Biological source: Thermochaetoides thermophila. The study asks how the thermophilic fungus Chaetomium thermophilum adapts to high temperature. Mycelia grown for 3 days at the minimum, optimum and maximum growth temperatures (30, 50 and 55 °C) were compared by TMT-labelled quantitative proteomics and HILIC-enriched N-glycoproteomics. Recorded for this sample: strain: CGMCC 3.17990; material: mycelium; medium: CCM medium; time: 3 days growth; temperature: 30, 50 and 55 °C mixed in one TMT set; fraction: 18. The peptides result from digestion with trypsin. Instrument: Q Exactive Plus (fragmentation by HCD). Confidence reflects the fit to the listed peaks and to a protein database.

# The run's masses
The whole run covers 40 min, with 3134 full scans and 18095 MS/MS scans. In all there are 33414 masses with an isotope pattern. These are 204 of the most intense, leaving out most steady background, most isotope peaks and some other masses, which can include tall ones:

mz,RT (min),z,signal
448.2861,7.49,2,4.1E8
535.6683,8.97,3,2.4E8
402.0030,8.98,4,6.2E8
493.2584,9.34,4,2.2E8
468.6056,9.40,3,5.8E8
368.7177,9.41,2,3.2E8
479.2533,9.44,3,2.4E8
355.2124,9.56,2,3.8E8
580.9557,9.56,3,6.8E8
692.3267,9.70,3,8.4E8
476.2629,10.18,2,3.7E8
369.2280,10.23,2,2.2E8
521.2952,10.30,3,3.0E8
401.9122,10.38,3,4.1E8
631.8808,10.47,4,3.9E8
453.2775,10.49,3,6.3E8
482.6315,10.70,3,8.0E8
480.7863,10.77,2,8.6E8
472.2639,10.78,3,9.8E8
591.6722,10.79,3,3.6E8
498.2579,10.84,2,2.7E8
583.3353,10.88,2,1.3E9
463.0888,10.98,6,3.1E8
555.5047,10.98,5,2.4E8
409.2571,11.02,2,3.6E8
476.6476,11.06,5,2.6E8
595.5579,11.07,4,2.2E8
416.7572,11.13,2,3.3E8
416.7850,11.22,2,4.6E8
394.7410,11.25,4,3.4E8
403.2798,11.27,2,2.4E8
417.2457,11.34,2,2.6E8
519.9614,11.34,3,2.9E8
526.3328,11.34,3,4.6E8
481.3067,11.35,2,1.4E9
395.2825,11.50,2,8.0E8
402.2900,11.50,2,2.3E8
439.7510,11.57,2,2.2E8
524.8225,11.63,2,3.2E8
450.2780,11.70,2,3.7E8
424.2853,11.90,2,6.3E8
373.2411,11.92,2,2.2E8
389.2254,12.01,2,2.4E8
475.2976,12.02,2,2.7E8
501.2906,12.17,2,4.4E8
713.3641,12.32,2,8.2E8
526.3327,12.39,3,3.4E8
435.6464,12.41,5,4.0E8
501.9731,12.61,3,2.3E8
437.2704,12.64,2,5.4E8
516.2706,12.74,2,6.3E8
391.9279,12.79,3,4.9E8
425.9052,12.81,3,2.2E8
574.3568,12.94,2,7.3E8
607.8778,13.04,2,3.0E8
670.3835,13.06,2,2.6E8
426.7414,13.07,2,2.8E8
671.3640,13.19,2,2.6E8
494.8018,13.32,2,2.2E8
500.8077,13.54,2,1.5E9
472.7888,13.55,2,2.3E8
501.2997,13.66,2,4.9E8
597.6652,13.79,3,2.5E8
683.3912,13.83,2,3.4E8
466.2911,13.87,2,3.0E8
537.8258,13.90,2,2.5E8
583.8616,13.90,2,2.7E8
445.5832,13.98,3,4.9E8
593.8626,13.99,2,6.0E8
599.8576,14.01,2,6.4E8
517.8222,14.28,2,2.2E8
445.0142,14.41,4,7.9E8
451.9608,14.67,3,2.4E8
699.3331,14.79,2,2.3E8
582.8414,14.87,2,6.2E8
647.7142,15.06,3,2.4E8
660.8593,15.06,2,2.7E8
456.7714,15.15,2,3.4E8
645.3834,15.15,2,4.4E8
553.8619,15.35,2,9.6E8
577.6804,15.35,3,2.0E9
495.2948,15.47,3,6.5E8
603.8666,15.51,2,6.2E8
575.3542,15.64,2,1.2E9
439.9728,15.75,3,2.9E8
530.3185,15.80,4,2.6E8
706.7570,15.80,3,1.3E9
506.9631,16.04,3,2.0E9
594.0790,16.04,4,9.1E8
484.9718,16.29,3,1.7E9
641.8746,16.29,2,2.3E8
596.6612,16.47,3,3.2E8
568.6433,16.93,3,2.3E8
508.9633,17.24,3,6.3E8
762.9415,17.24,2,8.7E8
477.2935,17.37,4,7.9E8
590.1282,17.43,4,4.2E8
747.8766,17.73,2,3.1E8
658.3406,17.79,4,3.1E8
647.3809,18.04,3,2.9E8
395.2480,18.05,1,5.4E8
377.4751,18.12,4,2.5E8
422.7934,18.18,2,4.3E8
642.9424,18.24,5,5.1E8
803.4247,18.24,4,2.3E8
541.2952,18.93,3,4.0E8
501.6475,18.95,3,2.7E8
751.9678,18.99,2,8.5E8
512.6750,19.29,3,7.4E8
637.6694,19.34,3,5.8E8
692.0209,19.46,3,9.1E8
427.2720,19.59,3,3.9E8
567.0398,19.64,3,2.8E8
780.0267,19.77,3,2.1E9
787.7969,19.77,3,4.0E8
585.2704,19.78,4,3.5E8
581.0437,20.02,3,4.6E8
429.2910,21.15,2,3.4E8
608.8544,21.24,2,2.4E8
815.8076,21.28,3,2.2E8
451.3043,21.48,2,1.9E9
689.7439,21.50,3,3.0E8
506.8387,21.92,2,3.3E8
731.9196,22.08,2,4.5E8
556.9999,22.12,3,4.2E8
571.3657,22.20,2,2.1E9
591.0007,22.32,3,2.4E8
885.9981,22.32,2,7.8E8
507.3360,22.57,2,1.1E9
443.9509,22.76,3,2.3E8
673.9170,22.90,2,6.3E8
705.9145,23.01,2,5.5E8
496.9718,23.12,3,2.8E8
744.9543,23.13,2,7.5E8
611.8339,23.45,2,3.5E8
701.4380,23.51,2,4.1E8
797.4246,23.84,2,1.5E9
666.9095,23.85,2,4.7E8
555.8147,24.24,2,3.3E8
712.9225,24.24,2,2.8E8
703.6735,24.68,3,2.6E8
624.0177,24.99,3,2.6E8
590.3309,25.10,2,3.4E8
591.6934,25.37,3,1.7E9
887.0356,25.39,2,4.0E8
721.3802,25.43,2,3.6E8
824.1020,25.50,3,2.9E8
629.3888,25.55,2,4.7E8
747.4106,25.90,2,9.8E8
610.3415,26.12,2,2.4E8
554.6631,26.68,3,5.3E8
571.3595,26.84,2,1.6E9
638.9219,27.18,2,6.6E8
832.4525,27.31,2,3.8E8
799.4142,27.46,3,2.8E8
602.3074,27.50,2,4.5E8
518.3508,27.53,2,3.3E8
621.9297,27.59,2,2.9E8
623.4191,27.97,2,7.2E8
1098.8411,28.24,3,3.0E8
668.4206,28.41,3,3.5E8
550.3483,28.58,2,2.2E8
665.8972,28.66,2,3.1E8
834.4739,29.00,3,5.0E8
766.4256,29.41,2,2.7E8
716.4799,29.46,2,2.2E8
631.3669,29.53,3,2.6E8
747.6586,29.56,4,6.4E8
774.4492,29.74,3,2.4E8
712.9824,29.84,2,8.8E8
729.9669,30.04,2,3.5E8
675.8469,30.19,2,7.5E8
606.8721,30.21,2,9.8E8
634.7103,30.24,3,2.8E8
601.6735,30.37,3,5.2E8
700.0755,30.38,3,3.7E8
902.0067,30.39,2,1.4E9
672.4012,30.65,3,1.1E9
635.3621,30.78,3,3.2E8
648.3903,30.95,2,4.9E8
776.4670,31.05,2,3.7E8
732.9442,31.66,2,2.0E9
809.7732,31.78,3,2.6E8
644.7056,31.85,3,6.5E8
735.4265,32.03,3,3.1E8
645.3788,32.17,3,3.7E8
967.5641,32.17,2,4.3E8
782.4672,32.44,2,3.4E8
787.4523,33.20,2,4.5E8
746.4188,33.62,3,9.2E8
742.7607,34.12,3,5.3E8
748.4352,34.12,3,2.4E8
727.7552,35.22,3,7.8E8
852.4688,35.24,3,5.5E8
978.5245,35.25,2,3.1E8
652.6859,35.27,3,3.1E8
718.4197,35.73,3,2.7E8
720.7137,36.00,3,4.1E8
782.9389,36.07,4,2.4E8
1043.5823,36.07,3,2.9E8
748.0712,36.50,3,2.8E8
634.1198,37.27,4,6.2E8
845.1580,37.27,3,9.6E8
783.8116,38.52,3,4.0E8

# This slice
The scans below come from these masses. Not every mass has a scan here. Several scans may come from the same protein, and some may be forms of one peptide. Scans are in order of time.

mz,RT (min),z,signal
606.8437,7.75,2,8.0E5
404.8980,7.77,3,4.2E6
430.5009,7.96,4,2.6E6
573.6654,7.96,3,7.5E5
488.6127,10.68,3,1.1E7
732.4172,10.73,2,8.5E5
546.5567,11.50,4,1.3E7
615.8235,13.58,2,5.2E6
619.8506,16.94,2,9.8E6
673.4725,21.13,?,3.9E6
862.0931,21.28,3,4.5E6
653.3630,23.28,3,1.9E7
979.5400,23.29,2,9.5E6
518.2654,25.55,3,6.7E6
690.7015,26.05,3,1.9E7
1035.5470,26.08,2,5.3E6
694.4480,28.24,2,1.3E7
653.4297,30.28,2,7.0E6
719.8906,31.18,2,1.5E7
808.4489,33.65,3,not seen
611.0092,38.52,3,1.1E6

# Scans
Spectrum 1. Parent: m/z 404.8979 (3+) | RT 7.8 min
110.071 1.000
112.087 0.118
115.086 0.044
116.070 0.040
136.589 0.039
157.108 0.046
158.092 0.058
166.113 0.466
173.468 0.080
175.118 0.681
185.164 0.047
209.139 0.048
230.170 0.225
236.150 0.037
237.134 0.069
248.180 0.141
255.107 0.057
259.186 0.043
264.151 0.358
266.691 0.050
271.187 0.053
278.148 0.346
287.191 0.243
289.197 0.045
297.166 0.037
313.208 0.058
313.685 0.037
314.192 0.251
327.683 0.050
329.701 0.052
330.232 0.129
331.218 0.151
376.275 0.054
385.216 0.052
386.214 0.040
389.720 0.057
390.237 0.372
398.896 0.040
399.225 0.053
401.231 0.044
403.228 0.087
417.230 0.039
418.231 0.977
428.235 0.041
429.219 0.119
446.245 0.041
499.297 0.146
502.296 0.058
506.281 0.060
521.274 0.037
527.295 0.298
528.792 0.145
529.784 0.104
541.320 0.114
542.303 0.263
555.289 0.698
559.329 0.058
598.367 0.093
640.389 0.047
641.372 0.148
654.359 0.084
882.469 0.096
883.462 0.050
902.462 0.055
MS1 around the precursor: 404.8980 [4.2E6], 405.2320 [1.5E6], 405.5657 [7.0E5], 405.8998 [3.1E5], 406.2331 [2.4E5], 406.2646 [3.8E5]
Best candidate: (+229.16)-GMHVIDRR
Match probability: 99%
Peaks accounted for: 110.071 imm H | 112.087 imm R-NH3 | 157.108 y1-H2O | 158.092 y1-NH3 | 166.113 y2(2+) | 175.118 y1 | 209.139 internal HV-CO | 230.170 tag ion | 237.134 internal HV | 278.148 b3(2+) | 287.191 b1 | 313.208 y2-H2O | 314.192 y2-NH3 | 327.683 b4(2+) | 329.701 y5(2+) | 331.218 y2 | 385.216 internal IDR | 389.720 y6-NH3(2+) | 390.237 a2 | 398.896 precursor-H2O(3+) | 399.225 precursor-NH3(3+) | 418.231 b2 | 428.235 y3-H2O | 429.219 y3-NH3 | 446.245 y3 | 527.295 a3 | 541.320 y4-H2O | 542.303 y4-NH3 | 555.289 b3 | 559.329 y4 | 640.389 y5-H2O | 641.372 y5-NH3 | 654.359 b4 | 882.469 b6

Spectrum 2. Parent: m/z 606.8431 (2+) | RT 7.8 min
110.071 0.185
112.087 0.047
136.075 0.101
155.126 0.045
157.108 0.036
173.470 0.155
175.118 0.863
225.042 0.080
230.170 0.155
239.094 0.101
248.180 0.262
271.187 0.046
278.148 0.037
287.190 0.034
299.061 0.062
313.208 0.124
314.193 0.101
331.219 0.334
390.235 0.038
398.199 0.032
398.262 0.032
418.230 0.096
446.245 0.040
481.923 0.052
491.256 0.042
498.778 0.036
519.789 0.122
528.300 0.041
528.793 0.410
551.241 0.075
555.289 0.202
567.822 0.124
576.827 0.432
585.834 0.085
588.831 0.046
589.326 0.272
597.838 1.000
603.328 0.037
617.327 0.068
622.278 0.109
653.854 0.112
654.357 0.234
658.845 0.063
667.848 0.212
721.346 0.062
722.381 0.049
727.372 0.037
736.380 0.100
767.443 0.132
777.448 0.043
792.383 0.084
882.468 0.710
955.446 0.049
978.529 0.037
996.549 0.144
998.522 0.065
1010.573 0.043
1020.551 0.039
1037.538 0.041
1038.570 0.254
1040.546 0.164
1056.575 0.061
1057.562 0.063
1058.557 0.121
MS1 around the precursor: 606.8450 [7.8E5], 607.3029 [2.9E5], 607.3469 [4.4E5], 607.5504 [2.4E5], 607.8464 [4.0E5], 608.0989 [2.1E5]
Same neutral mass as scan 1, at another charge and at about the same time. Recurring here: scan 1's b1, b2, b3, b4, b6, y1, y2 and y3.
Best candidate: (+229.16)-GMHVIDRR
Match probability: 99%
Peaks accounted for: 110.071 imm H | 112.087 imm R-NH3 | 157.108 y1-H2O | 175.118 y1 | 230.170 tag ion | 287.190 b1 | 313.208 y2-H2O | 314.193 y2-NH3 | 331.219 y2 | 390.235 a2 | 418.230 b2 | 446.245 y3 | 519.789 b7(2+) | 555.289 b3 | 597.838 precursor-H2O(2+) | 654.357 b4 | 767.443 b5 | 777.448 y6-H2O | 882.468 b6 | 1010.573 a7 | 1020.551 b7-H2O | 1038.570 b7

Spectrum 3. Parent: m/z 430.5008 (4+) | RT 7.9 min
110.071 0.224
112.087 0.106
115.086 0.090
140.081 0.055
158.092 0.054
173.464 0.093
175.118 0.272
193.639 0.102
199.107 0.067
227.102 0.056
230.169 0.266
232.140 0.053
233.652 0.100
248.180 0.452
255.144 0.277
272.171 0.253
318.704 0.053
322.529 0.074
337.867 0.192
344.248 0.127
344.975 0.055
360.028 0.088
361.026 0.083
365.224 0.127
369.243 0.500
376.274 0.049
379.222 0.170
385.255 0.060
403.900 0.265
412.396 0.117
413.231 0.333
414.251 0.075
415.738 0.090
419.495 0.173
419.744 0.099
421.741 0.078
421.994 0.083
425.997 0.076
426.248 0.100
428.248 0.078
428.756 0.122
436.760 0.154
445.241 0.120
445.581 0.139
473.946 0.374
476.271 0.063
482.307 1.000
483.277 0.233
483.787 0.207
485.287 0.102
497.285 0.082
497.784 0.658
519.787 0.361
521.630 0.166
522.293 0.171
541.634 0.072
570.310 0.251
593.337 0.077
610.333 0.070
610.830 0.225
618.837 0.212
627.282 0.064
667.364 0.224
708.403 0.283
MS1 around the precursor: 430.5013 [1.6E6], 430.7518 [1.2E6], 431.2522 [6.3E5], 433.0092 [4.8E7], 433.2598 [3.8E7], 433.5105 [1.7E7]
Best candidate: (+229.16)-RPPTSSRPEPLPR
Match probability: 99%
Peaks accounted for: 112.087 imm R-NH3 | 158.092 y1-NH3 | 175.118 y1 | 193.639 b1(2+) | 199.107 internal PT | 227.102 internal PE | 230.169 tag ion | 233.652 b2-NH3(2+) | 255.144 y2-NH3 | 272.171 y2 | 337.867 b7(3+) | 385.255 y3 | 413.231 b9(3+) | 425.997 precursor-H2O(4+) | 426.248 precursor-NH3(4+) | 428.248 b6(2+) | 445.241 y12(3+) | 445.581 b10(3+) | 476.271 y8(2+) | 482.307 y4 | 483.277 b11(3+) | 497.784 b7-NH3(2+) | 519.787 y9(2+) | 570.310 y10(2+) | 593.337 y5-H2O | 610.830 b9-NH3(2+) | 618.837 y11(2+) | 667.364 y12(2+) | 708.403 y6

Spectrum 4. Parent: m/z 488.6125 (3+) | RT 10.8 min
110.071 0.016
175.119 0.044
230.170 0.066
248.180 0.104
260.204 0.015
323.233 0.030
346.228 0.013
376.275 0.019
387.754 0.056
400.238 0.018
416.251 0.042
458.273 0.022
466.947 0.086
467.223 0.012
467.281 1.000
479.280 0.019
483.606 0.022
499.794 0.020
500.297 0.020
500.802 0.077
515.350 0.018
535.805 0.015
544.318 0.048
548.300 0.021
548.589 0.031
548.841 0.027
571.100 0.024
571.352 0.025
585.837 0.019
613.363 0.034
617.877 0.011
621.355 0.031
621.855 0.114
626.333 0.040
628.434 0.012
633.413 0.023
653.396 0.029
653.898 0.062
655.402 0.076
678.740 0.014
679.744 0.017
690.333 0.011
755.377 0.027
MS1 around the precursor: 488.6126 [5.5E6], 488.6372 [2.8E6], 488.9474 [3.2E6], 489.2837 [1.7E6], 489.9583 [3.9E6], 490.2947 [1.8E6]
Best candidate: (+229.16)-M(+15.99)SPEELK(+229.16)R
Match probability: 90%
Peaks accounted for: 175.119 y1 | 230.170 tag ion | 323.233 y3(2+) | 387.754 y4(2+) | 400.238 b2-CH4SO | 467.281 precursor-CH4SO(3+) | 500.802 y6(2+) | 515.350 y2-NH3 | 535.805 y7-NH3(2+) | 544.318 y7(2+) | 626.333 b4-CH4SO | 628.434 y3-NH3 | 690.333 b4 | 755.377 b5-CH4SO

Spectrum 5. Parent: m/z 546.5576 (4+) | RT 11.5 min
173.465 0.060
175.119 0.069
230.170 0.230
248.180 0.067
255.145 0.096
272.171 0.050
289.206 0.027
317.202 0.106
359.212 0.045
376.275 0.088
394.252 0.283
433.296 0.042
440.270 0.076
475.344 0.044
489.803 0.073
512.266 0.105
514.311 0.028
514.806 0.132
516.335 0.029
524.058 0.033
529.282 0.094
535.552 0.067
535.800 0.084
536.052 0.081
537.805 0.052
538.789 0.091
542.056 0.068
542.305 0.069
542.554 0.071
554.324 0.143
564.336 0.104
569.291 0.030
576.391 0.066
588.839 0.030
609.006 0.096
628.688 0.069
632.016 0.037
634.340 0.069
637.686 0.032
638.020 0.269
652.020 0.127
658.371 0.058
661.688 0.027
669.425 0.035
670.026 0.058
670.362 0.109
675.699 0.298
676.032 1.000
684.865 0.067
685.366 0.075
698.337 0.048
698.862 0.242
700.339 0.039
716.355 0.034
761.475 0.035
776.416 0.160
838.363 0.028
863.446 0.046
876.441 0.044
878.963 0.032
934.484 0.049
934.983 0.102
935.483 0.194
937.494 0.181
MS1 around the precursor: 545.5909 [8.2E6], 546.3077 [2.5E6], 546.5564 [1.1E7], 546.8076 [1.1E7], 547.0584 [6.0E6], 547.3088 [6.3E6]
Best candidate: (+229.16)-EYK(+229.16)VEC(+57.02)ETGK(+229.16)PR
Match probability: 99%
Peaks accounted for: 175.119 y1 | 230.170 tag ion | 255.145 y2-NH3 | 272.171 y2 | 359.212 b1 | 394.252 y5(2+) | 440.270 b3(2+) | 489.803 b4(2+) | 516.335 internal TGK(+229.16) | 538.789 y7(2+) | 542.056 precursor-H2O(4+) | 542.305 precursor-NH3(4+) | 542.554 precursor-NH3(4+) M+1 | 554.324 b5(2+) | 609.006 y11(3+) | 634.340 b6(2+) | 638.020 b10(3+) | 669.425 y4-NH3 | 698.862 b7(2+)

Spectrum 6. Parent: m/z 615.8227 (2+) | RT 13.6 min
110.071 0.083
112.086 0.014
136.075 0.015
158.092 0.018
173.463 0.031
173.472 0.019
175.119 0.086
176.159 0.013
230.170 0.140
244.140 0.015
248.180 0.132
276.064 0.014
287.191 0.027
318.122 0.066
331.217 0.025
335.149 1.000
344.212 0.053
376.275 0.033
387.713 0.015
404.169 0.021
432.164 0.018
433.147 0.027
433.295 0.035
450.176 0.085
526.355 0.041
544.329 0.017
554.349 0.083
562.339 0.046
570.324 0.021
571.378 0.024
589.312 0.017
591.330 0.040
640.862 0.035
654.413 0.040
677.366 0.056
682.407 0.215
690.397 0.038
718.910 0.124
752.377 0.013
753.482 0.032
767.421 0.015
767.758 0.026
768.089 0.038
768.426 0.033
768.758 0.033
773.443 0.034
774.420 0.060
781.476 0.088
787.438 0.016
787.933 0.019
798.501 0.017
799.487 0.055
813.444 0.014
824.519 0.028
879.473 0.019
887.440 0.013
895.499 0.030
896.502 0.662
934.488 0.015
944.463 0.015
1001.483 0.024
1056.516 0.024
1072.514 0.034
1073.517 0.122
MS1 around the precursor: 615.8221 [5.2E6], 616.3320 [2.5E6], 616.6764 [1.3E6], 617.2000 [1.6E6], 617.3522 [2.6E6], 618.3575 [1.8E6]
Best candidate: (+229.16)-GGPLQVN(+0.98)C(+57.02)R
Match probability: 99%
Peaks accounted for: 112.086 imm R-NH3 | 158.092 y1-NH3 | 175.119 y1 | 230.170 tag ion | 276.064 internal N(+0.98)C(+57.02) | 287.191 b1 | 318.122 y2-NH3 | 335.149 y2 | 344.212 b2 | 432.164 y3-H2O | 433.147 y3-NH3 | 450.176 y3 | 526.355 a4 | 554.349 b4 | 654.413 a5 | 682.407 b5 | 753.482 a6 | 781.476 b6 | 879.473 b7-NH3 | 887.440 y7 | 896.502 b7 | 944.463 y8

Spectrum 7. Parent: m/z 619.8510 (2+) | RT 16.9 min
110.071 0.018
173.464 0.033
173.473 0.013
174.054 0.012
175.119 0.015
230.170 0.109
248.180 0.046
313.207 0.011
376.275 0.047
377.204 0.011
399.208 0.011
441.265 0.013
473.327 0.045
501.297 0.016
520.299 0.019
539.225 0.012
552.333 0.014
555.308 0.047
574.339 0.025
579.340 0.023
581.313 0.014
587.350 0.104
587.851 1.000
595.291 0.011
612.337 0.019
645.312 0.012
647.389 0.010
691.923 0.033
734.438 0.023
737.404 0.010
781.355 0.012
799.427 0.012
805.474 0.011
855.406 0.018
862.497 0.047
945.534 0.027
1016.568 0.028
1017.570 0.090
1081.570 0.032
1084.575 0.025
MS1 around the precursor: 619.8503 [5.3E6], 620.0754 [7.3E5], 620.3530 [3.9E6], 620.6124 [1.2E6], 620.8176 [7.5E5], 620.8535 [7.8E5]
Best candidate: (+229.16)-M(+15.99)GANPFK(+229.16)
Match probability: 90%
Peaks accounted for: 230.170 tag ion | 376.275 y1 | 377.204 b1 | 441.265 b3-CH4SO | 555.308 b4-CH4SO | 587.851 precursor-CH4SO(2+) | 734.438 y4 | 799.427 b6-CH4SO | 805.474 y5 | 862.497 y6

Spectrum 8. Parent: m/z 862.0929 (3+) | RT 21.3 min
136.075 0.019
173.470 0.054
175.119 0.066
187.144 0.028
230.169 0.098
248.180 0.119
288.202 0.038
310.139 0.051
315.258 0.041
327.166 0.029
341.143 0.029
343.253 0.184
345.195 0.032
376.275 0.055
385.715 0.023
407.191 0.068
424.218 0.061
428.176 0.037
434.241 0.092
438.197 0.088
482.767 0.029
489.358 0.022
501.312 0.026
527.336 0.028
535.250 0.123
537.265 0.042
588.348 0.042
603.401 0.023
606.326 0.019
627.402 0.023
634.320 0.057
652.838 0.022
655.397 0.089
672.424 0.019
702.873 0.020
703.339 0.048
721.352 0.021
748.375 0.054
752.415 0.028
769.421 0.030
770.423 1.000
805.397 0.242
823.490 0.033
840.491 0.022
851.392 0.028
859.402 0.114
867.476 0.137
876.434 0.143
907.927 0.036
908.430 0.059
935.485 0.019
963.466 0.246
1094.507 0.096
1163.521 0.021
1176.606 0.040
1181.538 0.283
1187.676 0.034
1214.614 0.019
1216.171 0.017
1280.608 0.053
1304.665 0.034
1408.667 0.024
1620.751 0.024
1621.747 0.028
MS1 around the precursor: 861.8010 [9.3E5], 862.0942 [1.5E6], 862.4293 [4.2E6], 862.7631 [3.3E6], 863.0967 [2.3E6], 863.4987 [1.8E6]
Best candidate: (+229.16)-LPSQDPPPDQVSMSAGC(+57.02)SNVLR
Match probability: 99%
Peaks accounted for: 175.119 y1 | 230.169 tag ion | 288.202 y2 | 310.139 internal DPP | 315.258 a1 | 341.143 internal QDP | 343.253 b1 | 407.191 internal DPPP | 428.176 internal PSQD | 438.197 internal QDPP | 501.312 y4 | 527.336 b3 | 535.250 internal PPPDQ | 537.265 internal PPDQV | 588.348 y5 | 627.402 a4 | 634.320 internal PPPDQV | 655.397 b4 | 748.375 y6 | 752.415 b5-H2O | 770.423 b5 | 805.397 y7 | 859.402 y16(2+) | 867.476 b6 | 876.434 y8 | 907.927 y17(2+) | 908.430 y17(2+) M+1 | 963.466 y9 | 1094.507 y10 | 1163.521 y11-H2O | 1176.606 b9 | 1181.538 y11 | 1280.608 y12 | 1304.665 b10 | 1408.667 y13 | 1620.751 y15 | 1621.747 y15 M+1

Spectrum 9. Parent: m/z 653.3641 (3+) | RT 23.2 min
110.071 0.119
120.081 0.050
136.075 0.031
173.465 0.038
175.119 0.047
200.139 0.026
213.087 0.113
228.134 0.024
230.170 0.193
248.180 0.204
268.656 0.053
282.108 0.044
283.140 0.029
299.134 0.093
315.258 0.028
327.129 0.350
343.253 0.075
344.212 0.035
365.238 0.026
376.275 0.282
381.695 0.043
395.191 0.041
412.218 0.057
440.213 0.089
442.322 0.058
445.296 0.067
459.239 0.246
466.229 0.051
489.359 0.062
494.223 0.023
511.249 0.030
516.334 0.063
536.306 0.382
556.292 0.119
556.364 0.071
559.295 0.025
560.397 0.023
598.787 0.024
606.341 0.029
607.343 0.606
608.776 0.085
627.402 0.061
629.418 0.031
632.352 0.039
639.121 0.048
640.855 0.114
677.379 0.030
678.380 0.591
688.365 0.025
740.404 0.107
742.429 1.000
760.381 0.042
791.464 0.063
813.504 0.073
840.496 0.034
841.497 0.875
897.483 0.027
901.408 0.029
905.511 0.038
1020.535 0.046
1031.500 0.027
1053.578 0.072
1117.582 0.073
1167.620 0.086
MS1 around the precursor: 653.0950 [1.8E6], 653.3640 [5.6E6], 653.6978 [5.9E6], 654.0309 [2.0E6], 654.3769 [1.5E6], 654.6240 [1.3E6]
Best candidate: (+229.16)-IVNADVPDNLAAC(+57.02)K(+229.16)
Match probability: 99%
Peaks accounted for: 200.139 internal NL-CO | 213.087 internal PD | 228.134 internal NL | 230.170 tag ion | 268.656 y2(2+) | 315.258 a1 | 327.129 internal PDN | 343.253 b1 | 376.275 y1 | 440.213 internal PDNL | 442.322 b2 | 511.249 internal PDNLA | 536.306 y2 | 556.364 b3 | 559.295 y8(2+) | 607.343 y3 | 627.402 b4 | 678.380 y4 | 742.429 b5 | 791.464 y5 | 813.504 a6 | 841.497 b6 | 905.511 y6 | 1020.535 y7 | 1053.578 b8 | 1117.582 y8 | 1167.620 b9

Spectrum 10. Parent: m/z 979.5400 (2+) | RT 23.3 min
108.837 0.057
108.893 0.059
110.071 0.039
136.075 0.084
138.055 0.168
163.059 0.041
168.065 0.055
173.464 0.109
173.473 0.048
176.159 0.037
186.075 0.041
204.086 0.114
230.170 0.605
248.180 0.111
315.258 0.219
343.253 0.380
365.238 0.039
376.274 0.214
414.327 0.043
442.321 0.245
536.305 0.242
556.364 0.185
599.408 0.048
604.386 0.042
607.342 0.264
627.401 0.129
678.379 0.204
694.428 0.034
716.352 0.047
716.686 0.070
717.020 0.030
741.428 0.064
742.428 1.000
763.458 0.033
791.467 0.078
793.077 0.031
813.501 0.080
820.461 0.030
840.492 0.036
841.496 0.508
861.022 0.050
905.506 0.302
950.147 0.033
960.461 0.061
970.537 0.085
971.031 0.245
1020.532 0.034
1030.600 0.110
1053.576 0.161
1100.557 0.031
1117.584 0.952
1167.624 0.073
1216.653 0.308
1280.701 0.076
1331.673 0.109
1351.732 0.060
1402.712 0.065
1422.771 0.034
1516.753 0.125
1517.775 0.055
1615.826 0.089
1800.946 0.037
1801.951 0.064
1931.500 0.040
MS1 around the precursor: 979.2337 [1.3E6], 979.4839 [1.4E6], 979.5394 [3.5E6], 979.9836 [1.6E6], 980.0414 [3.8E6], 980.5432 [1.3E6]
Same neutral mass as scan 9, in a different charge state and at about the same time. Shared peaks include that scan's y1, y2, y3, y4, y5, y6, y7 and y8.
Best candidate: (+229.16)-IVNADVPDNLAAC(+57.02)K(+229.16)
Match probability: 99%
Peaks accounted for: 230.170 tag ion | 315.258 a1 | 343.253 b1 | 376.274 y1 | 414.327 a2 | 442.321 b2 | 536.305 y2 | 556.364 b3 | 599.408 a4 | 607.342 y3 | 627.401 b4 | 678.379 y4 | 742.428 b5 | 791.467 y5 | 813.501 a6 | 841.496 b6 | 905.506 y6 | 970.537 precursor-H2O(2+) | 971.031 precursor-NH3(2+) | 1020.532 y7 | 1053.576 b8 | 1100.557 y8-NH3 | 1117.584 y8 | 1167.624 b9 | 1216.653 y9 | 1280.701 b10 | 1331.673 y10 | 1351.732 b11 | 1402.712 y11 | 1422.771 b12 | 1516.753 y12 | 1615.826 y13

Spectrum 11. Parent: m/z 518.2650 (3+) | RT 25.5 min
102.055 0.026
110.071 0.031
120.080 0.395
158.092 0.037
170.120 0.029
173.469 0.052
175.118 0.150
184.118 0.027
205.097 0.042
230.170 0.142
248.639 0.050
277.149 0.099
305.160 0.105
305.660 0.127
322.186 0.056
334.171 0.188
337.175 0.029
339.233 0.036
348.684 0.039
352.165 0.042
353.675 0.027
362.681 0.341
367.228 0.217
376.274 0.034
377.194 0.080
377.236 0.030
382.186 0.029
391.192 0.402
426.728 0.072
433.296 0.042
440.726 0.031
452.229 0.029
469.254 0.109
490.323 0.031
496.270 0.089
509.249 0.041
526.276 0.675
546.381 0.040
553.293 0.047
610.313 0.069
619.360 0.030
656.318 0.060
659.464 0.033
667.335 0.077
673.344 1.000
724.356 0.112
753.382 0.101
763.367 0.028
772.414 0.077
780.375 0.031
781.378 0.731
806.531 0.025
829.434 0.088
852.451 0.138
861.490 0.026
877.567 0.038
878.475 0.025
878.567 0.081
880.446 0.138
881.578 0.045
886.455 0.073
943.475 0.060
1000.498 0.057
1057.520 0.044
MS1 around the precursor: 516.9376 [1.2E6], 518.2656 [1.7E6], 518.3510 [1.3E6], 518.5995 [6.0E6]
Best candidate: (+229.16)-HEGGGGGVFGFFR
Match probability: 99%
Peaks accounted for: 102.055 imm E | 110.071 imm H | 120.080 imm F | 158.092 y1-NH3 | 175.118 y1 | 184.118 b1(2+) | 205.097 internal FG | 230.170 tag ion | 248.639 b2(2+) | 277.149 b3(2+) | 305.160 y2-NH3 | 305.660 b4(2+) | 322.186 y2 | 334.171 b5(2+) | 337.175 y5(2+) | 339.233 a1 | 352.165 internal FGF | 353.675 b6-H2O(2+) | 362.681 b6(2+) | 367.228 b1 | 382.186 b7-H2O(2+) | 391.192 b7(2+) | 440.726 b8(2+) | 452.229 y3-NH3 | 469.254 y3 | 496.270 b2 | 509.249 y4-NH3 | 526.276 y4 | 553.293 b3 | 610.313 b4 | 656.318 y5-NH3 | 667.335 b5 | 673.344 y5 | 724.356 b6 | 753.382 a7 | 763.367 b7-H2O | 772.414 y6 | 781.378 b7 | 829.434 y7 | 852.451 a8 | 880.446 b8 | 886.455 y8 | 943.475 y9 | 1000.498 y10 | 1057.520 y11

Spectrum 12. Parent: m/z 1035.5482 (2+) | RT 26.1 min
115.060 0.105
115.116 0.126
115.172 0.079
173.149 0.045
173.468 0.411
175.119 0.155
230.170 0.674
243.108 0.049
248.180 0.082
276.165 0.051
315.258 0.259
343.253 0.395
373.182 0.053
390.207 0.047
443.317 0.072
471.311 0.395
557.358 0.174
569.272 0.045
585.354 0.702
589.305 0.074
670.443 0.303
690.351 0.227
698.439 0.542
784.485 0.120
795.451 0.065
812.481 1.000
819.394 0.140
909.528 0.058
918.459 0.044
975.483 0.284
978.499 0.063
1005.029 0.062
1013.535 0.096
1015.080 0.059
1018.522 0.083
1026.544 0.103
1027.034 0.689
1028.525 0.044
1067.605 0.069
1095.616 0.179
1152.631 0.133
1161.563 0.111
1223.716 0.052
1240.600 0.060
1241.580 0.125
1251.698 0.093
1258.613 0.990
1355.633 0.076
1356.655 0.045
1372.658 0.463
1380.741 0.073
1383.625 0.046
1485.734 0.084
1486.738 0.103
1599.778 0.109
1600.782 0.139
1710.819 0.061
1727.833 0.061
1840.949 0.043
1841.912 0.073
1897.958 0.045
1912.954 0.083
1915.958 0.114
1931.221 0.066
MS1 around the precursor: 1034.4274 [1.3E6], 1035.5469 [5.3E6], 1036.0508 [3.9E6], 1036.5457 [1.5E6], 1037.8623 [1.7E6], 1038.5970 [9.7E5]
Best candidate: (+229.16)-LQNINPWGVETAQNTR
Match probability: 99%
Peaks accounted for: 175.119 y1 | 230.170 tag ion | 243.108 internal QN | 276.165 y2 | 315.258 a1 | 343.253 b1 | 373.182 y3-NH3 | 390.207 y3 | 443.317 a2 | 471.311 b2 | 557.358 a3 | 569.272 internal PWGVE | 585.354 b3 | 589.305 y5 | 670.443 a4 | 690.351 y6 | 698.439 b4 | 784.485 a5 | 795.451 b5-NH3 | 812.481 b5 | 819.394 y7 | 909.528 b6 | 918.459 y8 | 975.483 y9 | 1026.544 precursor-H2O(2+) | 1027.034 precursor-NH3(2+) | 1095.616 b7 | 1152.631 b8 | 1161.563 y10 | 1240.600 y11-H2O | 1241.580 y11-NH3 | 1251.698 b9 | 1258.613 y11 | 1355.633 y12-NH3 | 1372.658 y12 | 1380.741 b10 | 1485.734 y13 | 1486.738 y13 M+1 | 1599.778 y14 | 1600.782 y14 M+1 | 1710.819 y15-NH3 | 1727.833 y15

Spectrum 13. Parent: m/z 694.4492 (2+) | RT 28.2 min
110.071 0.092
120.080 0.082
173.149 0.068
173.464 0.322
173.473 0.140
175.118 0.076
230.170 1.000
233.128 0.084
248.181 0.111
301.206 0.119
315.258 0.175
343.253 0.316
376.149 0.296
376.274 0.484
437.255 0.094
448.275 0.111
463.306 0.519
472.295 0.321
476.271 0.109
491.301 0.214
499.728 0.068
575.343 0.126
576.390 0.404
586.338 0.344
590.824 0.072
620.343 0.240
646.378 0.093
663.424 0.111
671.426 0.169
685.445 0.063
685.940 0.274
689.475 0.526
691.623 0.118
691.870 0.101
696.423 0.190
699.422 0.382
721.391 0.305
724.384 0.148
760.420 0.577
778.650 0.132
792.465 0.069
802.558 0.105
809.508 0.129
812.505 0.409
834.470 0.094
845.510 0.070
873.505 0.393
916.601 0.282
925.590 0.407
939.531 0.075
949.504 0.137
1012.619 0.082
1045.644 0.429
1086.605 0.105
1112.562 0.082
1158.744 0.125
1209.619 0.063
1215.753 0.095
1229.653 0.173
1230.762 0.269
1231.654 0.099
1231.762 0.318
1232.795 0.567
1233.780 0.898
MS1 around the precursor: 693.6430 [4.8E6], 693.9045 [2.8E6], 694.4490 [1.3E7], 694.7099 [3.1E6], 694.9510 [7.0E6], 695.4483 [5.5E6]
Best candidate: (+229.16)-IENILISK(+229.16)
Match probability: 99%
Peaks accounted for: 230.170 tag ion | 315.258 a1 | 343.253 b1 | 376.274 y1 | 463.306 y2 | 472.295 b2 | 576.390 y3 | 586.338 b3 | 671.426 a4 | 685.445 precursor-H2O(2+) | 685.940 precursor-NH3(2+) | 689.475 y4 | 699.422 b4 | 802.558 y5 | 812.505 b5 | 916.601 y6 | 925.590 b6 | 1012.619 b7 | 1045.644 y7

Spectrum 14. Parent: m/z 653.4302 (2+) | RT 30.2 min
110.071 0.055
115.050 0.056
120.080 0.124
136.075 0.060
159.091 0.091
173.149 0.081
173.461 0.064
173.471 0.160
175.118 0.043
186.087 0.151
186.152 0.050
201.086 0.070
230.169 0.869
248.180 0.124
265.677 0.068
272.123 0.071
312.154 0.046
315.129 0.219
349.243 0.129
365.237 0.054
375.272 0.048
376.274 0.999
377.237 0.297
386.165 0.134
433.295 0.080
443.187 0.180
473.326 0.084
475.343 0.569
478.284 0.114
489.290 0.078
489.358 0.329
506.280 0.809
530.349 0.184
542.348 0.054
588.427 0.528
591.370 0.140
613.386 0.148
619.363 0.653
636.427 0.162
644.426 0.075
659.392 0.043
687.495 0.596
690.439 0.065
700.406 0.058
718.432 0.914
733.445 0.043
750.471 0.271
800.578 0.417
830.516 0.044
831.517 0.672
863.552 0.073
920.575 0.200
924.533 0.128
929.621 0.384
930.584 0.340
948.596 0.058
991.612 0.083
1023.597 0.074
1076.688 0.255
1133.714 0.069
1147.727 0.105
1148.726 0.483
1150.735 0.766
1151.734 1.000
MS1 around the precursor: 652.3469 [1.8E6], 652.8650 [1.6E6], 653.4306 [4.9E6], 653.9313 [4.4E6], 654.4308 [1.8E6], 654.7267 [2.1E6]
Best candidate: (+229.16)-FEIVIVK(+229.16)
Match probability: 99%
Peaks accounted for: 120.080 imm F | 230.169 tag ion | 349.243 a1 | 376.274 y1 | 377.237 b1 | 475.343 y2 | 478.284 a2 | 506.280 b2 | 588.427 y3 | 591.370 a3 | 619.363 b3 | 644.426 precursor-H2O(2+) | 687.495 y4 | 690.439 a4 | 718.432 b4 | 800.578 y5 | 831.517 b5 | 929.621 y6 | 930.584 b6

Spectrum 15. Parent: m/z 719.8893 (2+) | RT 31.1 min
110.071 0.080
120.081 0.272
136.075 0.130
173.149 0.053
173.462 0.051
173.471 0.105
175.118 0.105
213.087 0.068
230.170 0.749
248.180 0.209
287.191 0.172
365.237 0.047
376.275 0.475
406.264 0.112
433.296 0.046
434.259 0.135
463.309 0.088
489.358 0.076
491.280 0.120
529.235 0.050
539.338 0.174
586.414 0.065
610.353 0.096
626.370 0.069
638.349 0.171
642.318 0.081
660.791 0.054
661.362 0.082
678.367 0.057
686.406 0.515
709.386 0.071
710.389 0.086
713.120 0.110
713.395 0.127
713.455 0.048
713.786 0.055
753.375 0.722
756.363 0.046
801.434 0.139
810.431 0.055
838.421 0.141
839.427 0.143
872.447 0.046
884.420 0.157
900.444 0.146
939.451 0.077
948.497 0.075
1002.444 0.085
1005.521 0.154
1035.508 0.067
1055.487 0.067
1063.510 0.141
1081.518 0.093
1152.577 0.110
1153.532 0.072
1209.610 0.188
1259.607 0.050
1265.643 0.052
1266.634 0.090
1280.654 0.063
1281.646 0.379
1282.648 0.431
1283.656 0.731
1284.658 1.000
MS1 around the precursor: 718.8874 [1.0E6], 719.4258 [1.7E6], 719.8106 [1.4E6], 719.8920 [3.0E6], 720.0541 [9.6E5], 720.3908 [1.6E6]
Best candidate: (+229.16)-GFGFDFYK(+229.16)
Match probability: 99%
Peaks accounted for: 120.081 imm F | 136.075 imm Y | 230.170 tag ion | 287.191 b1 | 376.275 y1 | 406.264 a2 | 434.259 b2 | 491.280 b3 | 539.338 y2 | 610.353 a4 | 638.349 b4 | 686.406 y3 | 753.375 b5 | 801.434 y4 | 872.447 a6 | 900.444 b6 | 948.497 y5 | 1005.521 y6 | 1035.508 a7 | 1063.510 b7

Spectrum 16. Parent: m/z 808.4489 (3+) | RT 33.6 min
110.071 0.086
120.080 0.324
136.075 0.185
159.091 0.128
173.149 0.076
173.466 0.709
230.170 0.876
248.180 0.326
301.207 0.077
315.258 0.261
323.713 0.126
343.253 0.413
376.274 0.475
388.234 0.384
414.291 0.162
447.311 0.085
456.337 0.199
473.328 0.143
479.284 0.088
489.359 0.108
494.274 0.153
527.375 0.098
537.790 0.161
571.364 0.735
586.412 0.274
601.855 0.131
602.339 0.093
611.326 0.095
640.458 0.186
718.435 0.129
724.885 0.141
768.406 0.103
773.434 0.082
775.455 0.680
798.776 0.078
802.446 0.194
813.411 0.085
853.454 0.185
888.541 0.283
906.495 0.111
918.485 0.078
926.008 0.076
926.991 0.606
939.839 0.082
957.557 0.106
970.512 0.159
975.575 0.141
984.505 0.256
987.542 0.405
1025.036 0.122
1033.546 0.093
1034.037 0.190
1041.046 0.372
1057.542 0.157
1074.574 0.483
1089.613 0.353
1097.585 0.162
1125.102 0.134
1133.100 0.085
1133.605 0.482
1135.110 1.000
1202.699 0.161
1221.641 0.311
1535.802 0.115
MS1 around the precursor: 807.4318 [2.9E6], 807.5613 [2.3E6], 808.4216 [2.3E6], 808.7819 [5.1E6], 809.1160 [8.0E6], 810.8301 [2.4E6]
Best candidate: (+229.16)-IIDFGLSNLFSPDENRK(+229.16)
Match probability: 99%
Peaks accounted for: 120.080 imm F | 230.170 tag ion | 315.258 a1 | 323.713 y3(2+) | 343.253 b1 | 376.274 y1 | 388.234 y4(2+) | 456.337 b2 | 494.274 y6(2+) | 537.790 y7(2+) | 571.364 b3 | 611.326 y8(2+) | 718.435 b4 | 724.885 y10(2+) | 768.406 y11(2+) | 775.455 b5 | 802.446 precursor-H2O(3+) | 853.454 y13(2+) | 888.541 b6 | 918.485 y14-NH3(2+) | 926.991 y14(2+) | 957.557 b7-H2O | 970.512 y6-NH3 | 975.575 b7 | 984.505 y15(2+) | 987.542 y6 | 1041.046 y16(2+) | 1057.542 y7-NH3 | 1074.574 y7 | 1089.613 b8 | 1202.699 b9 | 1221.641 y8 | 1535.802 y11

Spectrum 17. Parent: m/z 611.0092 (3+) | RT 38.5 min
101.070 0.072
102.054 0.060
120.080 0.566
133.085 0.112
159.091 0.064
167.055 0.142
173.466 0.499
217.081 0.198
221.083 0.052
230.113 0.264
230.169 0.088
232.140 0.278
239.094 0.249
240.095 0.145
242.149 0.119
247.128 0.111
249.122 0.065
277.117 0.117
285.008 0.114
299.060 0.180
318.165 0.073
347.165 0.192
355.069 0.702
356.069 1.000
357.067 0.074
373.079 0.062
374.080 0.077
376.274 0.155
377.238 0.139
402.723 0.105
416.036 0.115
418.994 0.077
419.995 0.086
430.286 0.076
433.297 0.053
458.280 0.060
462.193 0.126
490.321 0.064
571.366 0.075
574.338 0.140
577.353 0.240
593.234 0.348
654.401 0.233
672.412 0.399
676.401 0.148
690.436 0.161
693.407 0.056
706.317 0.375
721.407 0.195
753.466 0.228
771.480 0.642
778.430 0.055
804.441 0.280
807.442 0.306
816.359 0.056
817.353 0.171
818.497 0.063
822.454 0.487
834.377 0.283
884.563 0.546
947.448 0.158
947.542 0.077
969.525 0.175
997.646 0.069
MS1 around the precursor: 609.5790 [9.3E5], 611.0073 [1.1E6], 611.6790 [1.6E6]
Best candidate: (+229.16)-EVLTVLLQLMDDGR
Match probability: 99%
Peaks accounted for: 101.070 imm Q | 102.054 imm E | 230.169 tag ion | 232.140 y2 | 347.165 y3 | 430.286 a2 | 458.280 b2 | 462.193 y4 | 571.366 b3 | 593.234 y5 | 654.401 b4-H2O | 672.412 b4 | 706.317 y6 | 753.466 b5-H2O | 771.480 b5 | 816.359 y7-H2O | 817.353 y7-NH3 | 834.377 y7 | 884.563 b6 | 997.646 b7

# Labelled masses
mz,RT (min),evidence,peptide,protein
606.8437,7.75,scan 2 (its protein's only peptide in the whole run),(+229.16)-GMHVIDRR,Inosine/uridine-preferring nucleoside hydrolase domain-containing protein (G0SEY2) (rests on one peptide)
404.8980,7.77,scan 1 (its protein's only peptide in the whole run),(+229.16)-GMHVIDRR,Inosine/uridine-preferring nucleoside hydrolase domain-containing protein (G0SEY2) (rests on one peptide)
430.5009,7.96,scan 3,(+229.16)-RPPTSSRPEPLPR,non-specific serine/threonine protein kinase (G0SA62)
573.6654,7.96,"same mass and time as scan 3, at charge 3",(+229.16)-RPPTSSRPEPLPR,non-specific serine/threonine protein kinase (G0SA62)
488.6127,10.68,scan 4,(+229.16)-M(+15.99)SPEELK(+229.16)R,MEF1
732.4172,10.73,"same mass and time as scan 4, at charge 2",(+229.16)-M(+15.99)SPEELK(+229.16)R,MEF1
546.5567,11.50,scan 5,(+229.16)-EYK(+229.16)VEC(+57.02)ETGK(+229.16)PR,MEF1
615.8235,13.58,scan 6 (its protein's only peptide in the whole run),(+229.16)-GGPLQVN(+0.98)C(+57.02)R,Phenol 2-monooxygenase-like protein (G0SDZ2) (rests on one peptide)
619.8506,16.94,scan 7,(+229.16)-M(+15.99)GANPFK(+229.16),MEF1
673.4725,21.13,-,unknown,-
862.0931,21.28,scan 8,(+229.16)-LPSQDPPPDQVSMSAGC(+57.02)SNVLR,Putative heat shock protein (G0S4G4)
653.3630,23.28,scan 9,(+229.16)-IVNADVPDNLAAC(+57.02)K(+229.16),Putative heat shock protein (G0S4G4)
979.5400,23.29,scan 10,(+229.16)-IVNADVPDNLAAC(+57.02)K(+229.16),Putative heat shock protein (G0S4G4)
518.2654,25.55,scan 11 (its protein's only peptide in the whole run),(+229.16)-HEGGGGGVFGFFR,Protein kinase domain-containing protein (G0SA79) (rests on one peptide)
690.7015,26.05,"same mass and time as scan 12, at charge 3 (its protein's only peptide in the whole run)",(+229.16)-LQNINPWGVETAQNTR,Uncharacterized protein (G0S537) (rests on one peptide)
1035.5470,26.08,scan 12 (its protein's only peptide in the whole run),(+229.16)-LQNINPWGVETAQNTR,Uncharacterized protein (G0S537) (rests on one peptide)
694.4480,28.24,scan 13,(+229.16)-IENILISK(+229.16),non-specific serine/threonine protein kinase (G0SA62)
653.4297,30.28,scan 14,(+229.16)-FEIVIVK(+229.16),non-specific serine/threonine protein kinase (G0SA62)
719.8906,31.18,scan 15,(+229.16)-GFGFDFYK(+229.16),non-specific serine/threonine protein kinase (G0SA62)
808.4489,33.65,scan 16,(+229.16)-IIDFGLSNLFSPDENRK(+229.16),non-specific serine/threonine protein kinase (G0SA62)
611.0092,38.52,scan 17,(+229.16)-EVLTVLLQLMDDGR,Putative heat shock protein (G0S4G4)

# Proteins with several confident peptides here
- Scans 3, 13, 14, 15 and 16: 5 peptides of non-specific serine/threonine protein kinase (CTHT_0041130, G0SA62, Chaetomium thermophilum). These scans cover residues 26-38, 252-259, 265-281, 460-467 and 813-819 of its 853 residues.
- Scans 4, 5 and 7: 3 peptides of Elongation factor G, mitochondrial (MEF1, G0SBX5, Chaetomium thermophilum). These scans cover residues 586-593, 734-740 and 1060-1071 of its 1292 residues.
- Scans 8, 9, 10 and 17: 3 peptides of Putative heat shock protein (CTHT_0022720, G0S4G4, Chaetomium thermophilum). These scans cover residues 86-107, 240-253 and 714-727 of its 926 residues.